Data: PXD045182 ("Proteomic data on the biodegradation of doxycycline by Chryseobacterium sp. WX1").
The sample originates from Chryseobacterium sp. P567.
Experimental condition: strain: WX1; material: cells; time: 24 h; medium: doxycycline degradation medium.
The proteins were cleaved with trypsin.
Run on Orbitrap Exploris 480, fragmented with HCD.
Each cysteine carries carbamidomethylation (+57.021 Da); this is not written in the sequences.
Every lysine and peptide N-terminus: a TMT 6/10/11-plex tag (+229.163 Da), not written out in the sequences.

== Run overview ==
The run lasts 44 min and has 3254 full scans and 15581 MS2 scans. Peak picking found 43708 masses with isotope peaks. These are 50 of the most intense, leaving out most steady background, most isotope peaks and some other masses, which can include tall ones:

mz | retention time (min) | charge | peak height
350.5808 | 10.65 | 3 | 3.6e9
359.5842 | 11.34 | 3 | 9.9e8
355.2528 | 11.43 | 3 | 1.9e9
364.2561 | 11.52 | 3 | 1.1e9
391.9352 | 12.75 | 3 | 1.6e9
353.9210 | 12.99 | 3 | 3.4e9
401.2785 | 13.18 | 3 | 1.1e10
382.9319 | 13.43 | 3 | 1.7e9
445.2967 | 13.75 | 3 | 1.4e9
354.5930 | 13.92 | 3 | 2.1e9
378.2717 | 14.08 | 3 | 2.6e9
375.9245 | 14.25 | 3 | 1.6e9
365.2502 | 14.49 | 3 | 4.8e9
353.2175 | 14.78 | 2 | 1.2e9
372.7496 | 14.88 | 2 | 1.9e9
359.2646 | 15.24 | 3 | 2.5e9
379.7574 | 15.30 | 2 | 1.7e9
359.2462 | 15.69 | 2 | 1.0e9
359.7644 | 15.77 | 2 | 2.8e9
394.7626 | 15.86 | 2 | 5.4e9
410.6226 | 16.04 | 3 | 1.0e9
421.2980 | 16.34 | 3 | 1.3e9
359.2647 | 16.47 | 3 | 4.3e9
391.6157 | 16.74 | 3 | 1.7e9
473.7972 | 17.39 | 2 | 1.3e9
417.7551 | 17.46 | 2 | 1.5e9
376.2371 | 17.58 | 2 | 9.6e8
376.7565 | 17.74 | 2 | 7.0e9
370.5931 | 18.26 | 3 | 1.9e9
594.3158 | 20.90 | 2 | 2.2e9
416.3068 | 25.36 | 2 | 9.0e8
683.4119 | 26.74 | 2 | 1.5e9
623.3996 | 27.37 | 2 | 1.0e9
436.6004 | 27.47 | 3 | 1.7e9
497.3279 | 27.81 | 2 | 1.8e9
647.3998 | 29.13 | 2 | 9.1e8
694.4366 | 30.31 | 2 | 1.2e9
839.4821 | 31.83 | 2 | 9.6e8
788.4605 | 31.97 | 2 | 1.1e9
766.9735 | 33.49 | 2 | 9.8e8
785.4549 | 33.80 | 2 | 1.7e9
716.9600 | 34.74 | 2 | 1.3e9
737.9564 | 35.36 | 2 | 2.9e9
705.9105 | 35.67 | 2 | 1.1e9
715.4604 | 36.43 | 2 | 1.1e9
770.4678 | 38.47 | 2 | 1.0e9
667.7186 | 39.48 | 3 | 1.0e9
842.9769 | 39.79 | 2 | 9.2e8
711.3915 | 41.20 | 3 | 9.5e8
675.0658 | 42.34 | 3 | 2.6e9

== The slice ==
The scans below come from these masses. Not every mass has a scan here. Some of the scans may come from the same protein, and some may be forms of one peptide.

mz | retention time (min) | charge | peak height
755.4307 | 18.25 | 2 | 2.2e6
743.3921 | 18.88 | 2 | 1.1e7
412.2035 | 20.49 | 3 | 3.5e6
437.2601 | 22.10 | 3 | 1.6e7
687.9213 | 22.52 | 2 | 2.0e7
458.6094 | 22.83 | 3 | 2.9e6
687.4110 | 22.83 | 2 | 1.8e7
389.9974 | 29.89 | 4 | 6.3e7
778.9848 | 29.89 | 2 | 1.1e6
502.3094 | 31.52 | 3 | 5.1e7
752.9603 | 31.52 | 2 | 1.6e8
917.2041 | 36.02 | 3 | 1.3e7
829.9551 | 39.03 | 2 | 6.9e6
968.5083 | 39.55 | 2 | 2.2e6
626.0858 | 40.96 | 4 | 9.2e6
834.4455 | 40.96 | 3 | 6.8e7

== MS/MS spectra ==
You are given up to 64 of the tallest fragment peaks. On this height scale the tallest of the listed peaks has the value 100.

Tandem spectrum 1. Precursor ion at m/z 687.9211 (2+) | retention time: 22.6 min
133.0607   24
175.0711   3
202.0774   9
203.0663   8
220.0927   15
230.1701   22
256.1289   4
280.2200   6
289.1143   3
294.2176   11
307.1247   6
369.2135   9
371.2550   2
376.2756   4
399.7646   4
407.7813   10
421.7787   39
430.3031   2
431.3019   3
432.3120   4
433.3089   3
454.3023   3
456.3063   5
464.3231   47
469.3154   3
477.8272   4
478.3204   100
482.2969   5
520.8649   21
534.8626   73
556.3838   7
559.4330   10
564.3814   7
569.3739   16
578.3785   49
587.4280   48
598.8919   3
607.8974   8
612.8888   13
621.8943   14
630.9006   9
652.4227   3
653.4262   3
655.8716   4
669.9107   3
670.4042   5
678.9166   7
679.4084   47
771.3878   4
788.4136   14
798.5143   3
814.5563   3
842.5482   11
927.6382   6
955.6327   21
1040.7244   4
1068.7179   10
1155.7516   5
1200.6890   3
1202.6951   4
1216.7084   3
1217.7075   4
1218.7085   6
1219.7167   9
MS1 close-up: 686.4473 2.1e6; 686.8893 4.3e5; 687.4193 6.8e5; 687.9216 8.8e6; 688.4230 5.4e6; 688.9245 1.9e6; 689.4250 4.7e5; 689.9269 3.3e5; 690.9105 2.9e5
Peak identities:
133.0607: y1 +N
220.0927: y2 +S
307.1247: y3 +S
788.4136: y8
587.4280: b1 +K
842.5482: b4 +PGT
421.7787: b4++
955.6327: b5 +L
478.3204: b5++
1068.7179: b6 +I
534.8626: b6++
1155.7516: b7 +S
578.3785: b7++
621.8943: b8++ +S
203.0663: y2-NH3
289.1143: y3-H2O
771.3878: y8-NH3
469.3154: b5-H2O++
569.3739: b7-H2O++
612.8888: b8-H2O++
559.4330: a1
814.5563: a4
927.6382: a5
1040.7244: a6
678.9166: precursor-H2O++
679.4084: precursor-NH3++
175.0711: int SS
256.1289: int PGT
369.2135: int PGTL
482.2969: int PGTLI
230.1701: whole tag
Rank 1: KPGTLISSN
Conf.: 99%

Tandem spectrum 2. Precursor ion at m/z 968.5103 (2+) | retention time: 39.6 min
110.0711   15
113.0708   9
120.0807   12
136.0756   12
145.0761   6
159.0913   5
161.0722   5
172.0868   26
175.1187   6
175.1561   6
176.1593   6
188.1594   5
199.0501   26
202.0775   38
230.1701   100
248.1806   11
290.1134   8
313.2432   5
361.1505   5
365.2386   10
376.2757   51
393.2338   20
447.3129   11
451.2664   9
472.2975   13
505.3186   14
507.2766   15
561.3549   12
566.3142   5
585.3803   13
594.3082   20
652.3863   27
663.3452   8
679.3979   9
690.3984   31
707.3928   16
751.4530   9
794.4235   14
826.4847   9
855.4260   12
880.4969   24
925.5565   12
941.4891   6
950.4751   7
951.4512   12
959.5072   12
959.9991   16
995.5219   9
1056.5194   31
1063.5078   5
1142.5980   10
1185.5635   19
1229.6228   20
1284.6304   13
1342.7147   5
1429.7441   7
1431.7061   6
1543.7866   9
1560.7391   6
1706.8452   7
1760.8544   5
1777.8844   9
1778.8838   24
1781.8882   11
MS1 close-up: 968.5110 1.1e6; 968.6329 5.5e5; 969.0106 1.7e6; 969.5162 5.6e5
Peak identities:
376.2757: y1 +K
505.3186: y2 +E
652.3863: y3 +F
751.4530: y4 +V
880.4969: y5 +E
995.5219: y6 +D
1142.5980: y7 +F
1229.6228: y8 +S
1342.7147: y9 +L
1429.7441: y10 +S
1543.7866: y11 +N
393.2338: b1 +Y
507.2766: b2 +N
594.3082: b3 +S
707.3928: b4 +L
794.4235: b5 +S
941.4891: b6 +F
1056.5194: b7 +D
1185.5635: b8 +E
1284.6304: b9 +V
1431.7061: b10 +F
1560.7391: b11 +E
663.3452: y9-NH3++
365.2386: a1
566.3142: a3
679.3979: a4
959.5072: precursor-H2O++
959.9991: precursor-NH3++
120.0807: imm. F
136.0756: imm. Y
230.1701: whole tag
Rank 1: YNSLSFDEVFEK
Conf.: 99%

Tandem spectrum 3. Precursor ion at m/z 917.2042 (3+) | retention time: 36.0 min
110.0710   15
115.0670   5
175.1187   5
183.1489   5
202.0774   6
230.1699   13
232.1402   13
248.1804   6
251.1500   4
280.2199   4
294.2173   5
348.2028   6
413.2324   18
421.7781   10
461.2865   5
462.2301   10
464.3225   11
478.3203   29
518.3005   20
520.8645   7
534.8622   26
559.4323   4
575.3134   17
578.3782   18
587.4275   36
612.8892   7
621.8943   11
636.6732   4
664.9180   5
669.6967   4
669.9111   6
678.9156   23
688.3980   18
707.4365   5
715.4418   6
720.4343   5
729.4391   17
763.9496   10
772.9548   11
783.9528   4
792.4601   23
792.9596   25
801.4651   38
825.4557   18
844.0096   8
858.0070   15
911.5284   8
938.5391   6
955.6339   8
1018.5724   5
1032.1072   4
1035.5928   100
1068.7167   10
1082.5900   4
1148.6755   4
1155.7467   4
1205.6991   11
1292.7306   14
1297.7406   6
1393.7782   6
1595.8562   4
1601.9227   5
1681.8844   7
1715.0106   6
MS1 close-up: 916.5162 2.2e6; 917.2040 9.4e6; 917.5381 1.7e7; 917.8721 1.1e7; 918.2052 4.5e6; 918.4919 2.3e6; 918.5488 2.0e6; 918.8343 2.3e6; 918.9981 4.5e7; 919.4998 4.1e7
Relative to scan 1, the neutral mass is about 1374.76 Da heavier. Recurring here: scan 1's b4++, b5, b5++, b6, b6++, b7, b7++ and b8++. Shifted by that mass: scan 1's y3 to 1681.8844 (y16 here).
Peak identities:
175.1187: y1 +R
232.1402: y2 +G
462.2301: y4 +TE
575.3134: y5 +L
688.3980: y6 +L
825.4557: y7 +H
413.2324: y7++
938.5391: y8 +I
1035.5928: y9 +P
518.3005: y9++
1148.6755: y10 +I
1205.6991: y11 +G
1292.7306: y12 +S
1393.7782: y13 +T
1681.8844: y16 +SSN
587.4275: b1 +K
294.2173: b1++
421.7781: b4++ +PGT
955.6339: b5 +L
478.3203: b5++
1068.7167: b6 +I
534.8622: b6++
1155.7467: b7 +S
578.3782: b7++
621.8943: b8++ +S
678.9156: b9++ +N
729.4391: b10++ +T
772.9548: b11++ +S
1601.9227: b12 +G
801.4651: b12++
1715.0106: b13 +I
858.0070: b13++
1018.5724: y9-NH3
612.8892: b8-H2O++
669.9111: b9-H2O++
720.4343: b10-H2O++
763.9496: b11-H2O++
792.4601: b12-H2O++
792.9596: b12-NH3++
559.4323: a1
911.5284: precursor-NH3+++
251.1500: int IH
348.2028: int PIH
461.2865: int IPIH
110.0710: imm. H
230.1699: whole tag
Rank 1: KPGTLISSNTSGIPIHLLTEGR
Conf.: 99%

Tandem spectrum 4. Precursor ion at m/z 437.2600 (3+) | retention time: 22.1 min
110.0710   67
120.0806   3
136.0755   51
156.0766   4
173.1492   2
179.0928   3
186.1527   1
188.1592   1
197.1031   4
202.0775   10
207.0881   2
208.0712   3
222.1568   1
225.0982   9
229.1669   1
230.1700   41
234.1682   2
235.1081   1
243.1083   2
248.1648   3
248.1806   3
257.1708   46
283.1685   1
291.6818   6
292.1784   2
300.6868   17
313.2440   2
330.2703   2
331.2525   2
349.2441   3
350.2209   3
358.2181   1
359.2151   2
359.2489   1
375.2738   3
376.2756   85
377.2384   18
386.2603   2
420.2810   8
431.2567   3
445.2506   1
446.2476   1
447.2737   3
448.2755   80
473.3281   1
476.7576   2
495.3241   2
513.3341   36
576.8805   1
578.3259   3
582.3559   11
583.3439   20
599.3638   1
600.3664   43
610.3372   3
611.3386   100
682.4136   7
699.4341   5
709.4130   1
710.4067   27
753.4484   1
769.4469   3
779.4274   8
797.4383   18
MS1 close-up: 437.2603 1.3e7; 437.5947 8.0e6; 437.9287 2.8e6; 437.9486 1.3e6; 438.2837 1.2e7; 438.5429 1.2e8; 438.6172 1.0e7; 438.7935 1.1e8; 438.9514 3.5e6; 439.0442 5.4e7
Peak identities:
376.2756: y1 +K
513.3341: y2 +H
257.1708: y2++
600.3664: y3 +S
300.6868: y3++
699.4341: y4 +V
350.2209: y4++
377.2384: b1 +F
448.2755: b2 +A
611.3386: b3 +Y
710.4067: b4 +V
797.4383: b5 +S
359.2489: y1-NH3
495.3241: y2-H2O
582.3559: y3-H2O
291.6818: y3-H2O++
682.4136: y4-NH3
779.4274: b5-H2O
349.2441: a1
420.2810: a2
583.3439: a3
769.4469: a5
431.2567: precursor-H2O+++
197.1031: int SH-CO
207.0881: int SH-H2O
225.0982: int SH
235.1081: int AY
110.0710: imm. H
120.0806: imm. F
136.0755: imm. Y
230.1700: whole tag
Rank 1: FAYVSHK
Conf.: 99%

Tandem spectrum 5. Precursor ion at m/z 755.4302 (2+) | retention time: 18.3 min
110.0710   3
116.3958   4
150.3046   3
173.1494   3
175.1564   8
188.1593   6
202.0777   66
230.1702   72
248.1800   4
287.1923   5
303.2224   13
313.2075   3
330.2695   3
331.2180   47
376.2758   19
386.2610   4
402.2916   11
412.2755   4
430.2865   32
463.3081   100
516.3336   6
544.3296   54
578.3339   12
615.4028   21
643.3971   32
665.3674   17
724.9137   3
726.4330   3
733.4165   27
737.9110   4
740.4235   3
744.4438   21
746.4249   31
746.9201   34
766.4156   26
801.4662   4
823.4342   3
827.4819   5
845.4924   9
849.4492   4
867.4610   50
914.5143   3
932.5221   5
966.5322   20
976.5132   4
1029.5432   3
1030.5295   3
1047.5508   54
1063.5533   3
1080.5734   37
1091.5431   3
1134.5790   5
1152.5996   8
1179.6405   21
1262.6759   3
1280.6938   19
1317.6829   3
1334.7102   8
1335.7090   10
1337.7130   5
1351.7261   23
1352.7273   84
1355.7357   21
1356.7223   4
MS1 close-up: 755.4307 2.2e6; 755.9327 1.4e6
Peak identities:
376.2758: y1 +K
463.3081: y2 +S
578.3339: y3 +D
665.3674: y4 +S
766.4156: y5 +T
867.4610: y6 +T
966.5322: y7 +V
1080.5734: y8 +N
1179.6405: y9 +V
331.2180: b1 +T
430.2865: b2 +V
544.3296: b3 +N
643.3971: b4 +V
744.4438: b5 +T
845.4924: b6 +T
932.5221: b7 +S
1047.5508: b8 +D
1134.5790: b9 +S
849.4492: y6-H2O
1063.5533: y8-NH3
412.2755: b2-H2O
726.4330: b5-H2O
827.4819: b6-H2O
914.5143: b7-H2O
1029.5432: b8-H2O
1030.5295: b8-NH3
303.2224: a1
402.2916: a2
516.3336: a3
615.4028: a4
746.4249: precursor-H2O++
746.9201: precursor-NH3++
230.1702: whole tag
Rank 1: TVNVTTSDSK
Conf.: 99%

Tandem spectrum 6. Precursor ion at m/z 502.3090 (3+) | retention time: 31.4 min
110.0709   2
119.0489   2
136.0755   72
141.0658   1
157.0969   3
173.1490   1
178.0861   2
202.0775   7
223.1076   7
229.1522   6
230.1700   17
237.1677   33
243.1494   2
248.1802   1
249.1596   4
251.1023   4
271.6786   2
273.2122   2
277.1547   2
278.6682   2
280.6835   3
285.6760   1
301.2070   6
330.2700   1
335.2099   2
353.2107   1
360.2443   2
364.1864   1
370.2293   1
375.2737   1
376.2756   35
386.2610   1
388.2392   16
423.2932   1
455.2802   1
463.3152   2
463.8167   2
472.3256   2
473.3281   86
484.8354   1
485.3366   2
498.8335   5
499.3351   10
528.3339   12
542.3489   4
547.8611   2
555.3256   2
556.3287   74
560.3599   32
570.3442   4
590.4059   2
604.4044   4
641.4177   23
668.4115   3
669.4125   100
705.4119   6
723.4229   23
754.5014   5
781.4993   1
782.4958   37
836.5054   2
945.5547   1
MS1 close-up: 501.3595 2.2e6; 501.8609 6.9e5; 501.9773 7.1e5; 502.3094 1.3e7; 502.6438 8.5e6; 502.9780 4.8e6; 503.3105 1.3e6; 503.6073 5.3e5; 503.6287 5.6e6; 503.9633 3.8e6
Peak identities:
376.2756: y1 +K
473.3281: y2 +P
237.1677: y2++
560.3599: y3 +S
280.6835: y3++
723.4229: y4 +Y
836.5054: y5 +L
301.2070: b1 +A
388.2392: b2 +S
556.3287: b4 +PA
669.4125: b5 +L
782.4958: b6 +L
945.5547: b7 +Y
542.3489: y3-H2O
271.6786: y3-H2O++
705.4119: y4-H2O
353.2107: y4-H2O++
370.2293: b2-H2O
273.2122: a1
360.2443: a2
528.3339: a4
641.4177: a5
754.5014: a6
223.1076: int YS-CO
249.1596: int LY-CO
251.1023: int YS
277.1547: int LY
364.1864: int LYS
136.0755: imm. Y
230.1700: whole tag
Rank 1: ASPALLYSPK
Conf.: 99%

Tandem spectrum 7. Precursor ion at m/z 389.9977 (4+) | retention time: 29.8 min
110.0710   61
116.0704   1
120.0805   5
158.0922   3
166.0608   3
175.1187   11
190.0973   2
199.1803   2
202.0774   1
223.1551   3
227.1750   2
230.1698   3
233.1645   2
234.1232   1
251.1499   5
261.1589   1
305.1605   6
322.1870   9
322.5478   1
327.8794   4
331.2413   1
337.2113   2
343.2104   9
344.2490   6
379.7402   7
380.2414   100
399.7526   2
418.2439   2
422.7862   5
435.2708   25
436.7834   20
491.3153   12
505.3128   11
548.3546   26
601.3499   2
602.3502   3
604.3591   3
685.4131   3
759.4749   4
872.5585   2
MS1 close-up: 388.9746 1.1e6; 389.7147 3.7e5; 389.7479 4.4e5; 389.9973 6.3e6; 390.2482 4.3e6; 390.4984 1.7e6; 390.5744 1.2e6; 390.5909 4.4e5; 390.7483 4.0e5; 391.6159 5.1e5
Peak identities:
175.1187: y1 +R
322.1870: y2 +F
435.2708: y3 +L
548.3546: y4 +L
685.4131: y5 +H
343.2104: y5++
399.7526: y6++ +I
759.4749: b3 +KGD
380.2414: b3++
872.5585: b4 +I
436.7834: b4++
505.3128: b5++ +H
337.2113: b5+++
158.0922: y1-NH3
305.1605: y2-NH3
418.2439: y3-NH3
199.1803: int LL-CO
223.1551: int IH-CO
227.1750: int LL
233.1645: int LF-CO
251.1499: int IH
261.1589: int LF
110.0710: imm. H
120.0805: imm. F
230.1698: whole tag
Rank 1: KGDIHLLFR
Conf.: 99%

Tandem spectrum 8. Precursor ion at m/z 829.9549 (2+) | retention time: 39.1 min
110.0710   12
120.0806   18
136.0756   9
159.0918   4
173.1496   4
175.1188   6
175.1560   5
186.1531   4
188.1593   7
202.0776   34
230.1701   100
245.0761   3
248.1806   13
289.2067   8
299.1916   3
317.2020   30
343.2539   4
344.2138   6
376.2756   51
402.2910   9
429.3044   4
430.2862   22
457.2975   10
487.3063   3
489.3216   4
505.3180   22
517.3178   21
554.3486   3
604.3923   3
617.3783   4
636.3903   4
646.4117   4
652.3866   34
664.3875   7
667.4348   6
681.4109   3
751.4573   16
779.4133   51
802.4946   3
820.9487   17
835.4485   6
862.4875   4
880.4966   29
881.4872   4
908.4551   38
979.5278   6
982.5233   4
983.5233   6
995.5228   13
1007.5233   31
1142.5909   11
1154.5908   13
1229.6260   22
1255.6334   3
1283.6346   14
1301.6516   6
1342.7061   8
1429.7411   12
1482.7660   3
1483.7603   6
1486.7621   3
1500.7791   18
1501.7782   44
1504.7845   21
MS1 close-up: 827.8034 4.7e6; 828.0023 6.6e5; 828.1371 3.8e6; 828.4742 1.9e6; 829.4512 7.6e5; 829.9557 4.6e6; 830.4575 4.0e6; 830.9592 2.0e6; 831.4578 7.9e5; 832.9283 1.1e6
Relative to scan 2, the neutral mass is about 277.11 Da lighter. Shared peaks include scan 2's y2, y3, y4, y5, y6, y7, y8 and y9. Moved by the same mass: scan 2's b3 to 317.2020 (b1 here), b4 to 430.2862 (b2 here), b5 to 517.3178 (b3 here), b6 to 664.3875 (b4 here), b7 to 779.4133 (b5 here).
Peak identities:
376.2756: y1 +K
505.3180: y2 +E
652.3866: y3 +F
751.4573: y4 +V
880.4966: y5 +E
995.5228: y6 +D
1142.5909: y7 +F
1229.6260: y8 +S
1342.7061: y9 +L
317.2020: b1 +S
430.2862: b2 +L
517.3178: b3 +S
664.3875: b4 +F
779.4133: b5 +D
908.4551: b6 +E
1007.5233: b7 +V
1154.5908: b8 +F
1283.6346: b9 +E
487.3063: y2-H2O
862.4875: y5-H2O
289.2067: a1
402.2910: a2
489.3216: a3
636.3903: a4
979.5278: a7
1255.6334: a9
820.9487: precursor-H2O++
245.0761: int DE
120.0806: imm. F
230.1701: whole tag
Rank 1: SLSFDEVFEK
Conf.: 99%

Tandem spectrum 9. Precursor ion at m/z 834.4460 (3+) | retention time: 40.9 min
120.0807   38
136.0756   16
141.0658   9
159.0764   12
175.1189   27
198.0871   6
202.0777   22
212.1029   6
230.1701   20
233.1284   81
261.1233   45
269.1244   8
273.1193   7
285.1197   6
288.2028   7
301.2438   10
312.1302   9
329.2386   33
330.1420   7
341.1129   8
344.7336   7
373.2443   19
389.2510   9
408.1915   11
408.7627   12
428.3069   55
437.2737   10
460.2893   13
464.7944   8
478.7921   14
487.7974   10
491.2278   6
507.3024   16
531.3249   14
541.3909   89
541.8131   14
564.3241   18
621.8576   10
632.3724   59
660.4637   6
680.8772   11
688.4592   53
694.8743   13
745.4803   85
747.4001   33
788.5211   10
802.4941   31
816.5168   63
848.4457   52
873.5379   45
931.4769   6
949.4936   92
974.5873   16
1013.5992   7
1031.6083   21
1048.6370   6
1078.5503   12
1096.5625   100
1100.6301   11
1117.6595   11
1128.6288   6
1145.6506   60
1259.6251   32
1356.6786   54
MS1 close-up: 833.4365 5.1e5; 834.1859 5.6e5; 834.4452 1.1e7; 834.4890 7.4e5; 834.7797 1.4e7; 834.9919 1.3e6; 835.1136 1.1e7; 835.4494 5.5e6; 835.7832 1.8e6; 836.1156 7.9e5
Peak identities:
175.1189: y1 +R
288.2028: y2 +L
389.2510: y3 +T
460.2893: y4 +A
531.3249: y5 +A
632.3724: y6 +T
747.4001: y7 +D
848.4457: y8 +T
949.4936: y9 +T
1096.5625: y10 +F
1259.6251: y11 +Y
1356.6786: y12 +P
329.2386: b1 +V
428.3069: b2 +V
541.3909: b3 +I
688.4592: b4 +F
745.4803: b5 +G
816.5168: b6 +A
873.5379: b7 +G
974.5873: b8 +T
1031.6083: b9 +G
1145.6506: b10 +N
931.4769: y9-H2O
1078.5503: y10-H2O
1013.5992: b9-H2O
1128.6288: b10-NH3
301.2438: a1
660.4637: a4
788.5211: a6
1117.6595: a10
141.0658: int GT-H2O
159.0764: int GT
212.1029: int NP
233.1284: int PY-CO
261.1233: int PY
269.1244: int GNP
273.1193: int TGN
330.1420: int GTGN
408.1915: int PYF
120.0807: imm. F
136.0756: imm. Y
230.1701: whole tag
Rank 1: VVIFGAGTGNPYFTTDTAATLR
Conf.: 99%

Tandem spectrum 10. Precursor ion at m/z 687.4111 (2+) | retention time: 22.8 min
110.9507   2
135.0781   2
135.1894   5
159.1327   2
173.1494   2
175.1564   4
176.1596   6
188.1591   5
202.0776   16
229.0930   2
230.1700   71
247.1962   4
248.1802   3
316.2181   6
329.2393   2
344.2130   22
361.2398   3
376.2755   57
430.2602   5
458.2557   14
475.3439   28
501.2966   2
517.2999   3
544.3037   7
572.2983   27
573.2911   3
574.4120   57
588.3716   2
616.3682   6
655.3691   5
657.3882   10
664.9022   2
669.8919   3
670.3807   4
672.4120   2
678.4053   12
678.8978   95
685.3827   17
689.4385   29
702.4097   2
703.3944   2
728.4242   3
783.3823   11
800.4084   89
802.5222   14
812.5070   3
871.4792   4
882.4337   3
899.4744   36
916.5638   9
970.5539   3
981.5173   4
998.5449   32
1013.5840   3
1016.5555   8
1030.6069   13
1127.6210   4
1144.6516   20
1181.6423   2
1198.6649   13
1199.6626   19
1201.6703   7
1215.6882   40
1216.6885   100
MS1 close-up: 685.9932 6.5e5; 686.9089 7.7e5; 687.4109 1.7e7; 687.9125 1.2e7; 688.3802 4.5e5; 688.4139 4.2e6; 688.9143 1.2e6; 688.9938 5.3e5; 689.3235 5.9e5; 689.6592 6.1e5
Peak identities:
376.2755: y1 +K
475.3439: y2 +V
574.4120: y3 +V
689.4385: y4 +D
802.5222: y5 +L
916.5638: y6 +N
1030.6069: y7 +N
344.2130: b1 +N
458.2557: b2 +N
572.2983: b3 +N
685.3827: b4 +L
800.4084: b5 +D
899.4744: b6 +V
998.5449: b7 +V
672.4120: y4-NH3
1013.5840: y7-NH3
783.3823: b5-NH3
981.5173: b7-NH3
316.2181: a1
430.2602: a2
544.3037: a3
657.3882: a4
871.4792: a6
970.5539: a7
678.4053: precursor-H2O++
678.8978: precursor-NH3++
229.0930: int NN
230.1700: whole tag
Rank 1: NNNLDVVK
Conf.: 99%

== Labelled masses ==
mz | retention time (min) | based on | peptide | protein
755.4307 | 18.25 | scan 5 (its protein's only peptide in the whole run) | TVNVTTSDSK | DUF1573 domain-containing protein (A0A411DSL2) (rests on one peptide)
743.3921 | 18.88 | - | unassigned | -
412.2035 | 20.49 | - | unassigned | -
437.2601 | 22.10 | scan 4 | FAYVSHK | 3-hydroxyacyl-CoA dehydrogenase/enoyl-CoA hydratase family protein (A0A411DTQ5)
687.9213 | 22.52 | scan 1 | KPGTLISSN | 3-hydroxyacyl-CoA dehydrogenase/enoyl-CoA hydratase family protein (A0A411DTQ5)
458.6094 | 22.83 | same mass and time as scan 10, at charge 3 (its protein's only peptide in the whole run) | NNNLDVVK | MFS transporter (A0A411DIB8) (rests on one peptide)
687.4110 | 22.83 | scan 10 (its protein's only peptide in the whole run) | NNNLDVVK | MFS transporter (A0A411DIB8) (rests on one peptide)
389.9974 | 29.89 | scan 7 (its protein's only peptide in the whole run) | KGDIHLLFR | Sigma-54-dependent Fis family transcriptional regulator (A0A411DP93) (rests on one peptide)
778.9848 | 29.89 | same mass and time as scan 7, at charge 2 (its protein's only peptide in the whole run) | KGDIHLLFR | Sigma-54-dependent Fis family transcriptional regulator (A0A411DP93) (rests on one peptide)
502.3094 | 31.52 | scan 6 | ASPALLYSPK | 3-hydroxyacyl-CoA dehydrogenase/enoyl-CoA hydratase family protein (A0A411DTQ5)
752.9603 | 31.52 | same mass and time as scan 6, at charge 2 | ASPALLYSPK | 3-hydroxyacyl-CoA dehydrogenase/enoyl-CoA hydratase family protein (A0A411DTQ5)
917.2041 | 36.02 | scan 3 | KPGTLISSNTSGIPIHLLTEGR | 3-hydroxyacyl-CoA dehydrogenase/enoyl-CoA hydratase family protein (A0A411DTQ5)
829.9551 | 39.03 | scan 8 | SLSFDEVFEK | pyrH
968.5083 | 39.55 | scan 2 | YNSLSFDEVFEK | pyrH
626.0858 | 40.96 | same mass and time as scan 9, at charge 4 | VVIFGAGTGNPYFTTDTAATLR | pyrH
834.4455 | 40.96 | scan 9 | VVIFGAGTGNPYFTTDTAATLR | pyrH

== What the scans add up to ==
- Scans 1, 3, 4 and 6: 4 peptides of 3-hydroxyacyl-CoA dehydrogenase/enoyl-CoA hydratase family protein (EU348_21955, A0A411DTQ5, Chryseobacterium indologenes). These scans cover residues 72-81, 127-148 and 375-381 of its 797 residues.
- Scans 2, 8 and 9: 3 peptides of Uridylate kinase (pyrH, A0A411DTJ0, Chryseobacterium indologenes). These scans cover residues 125-146 and 178-189 of its 235 residues.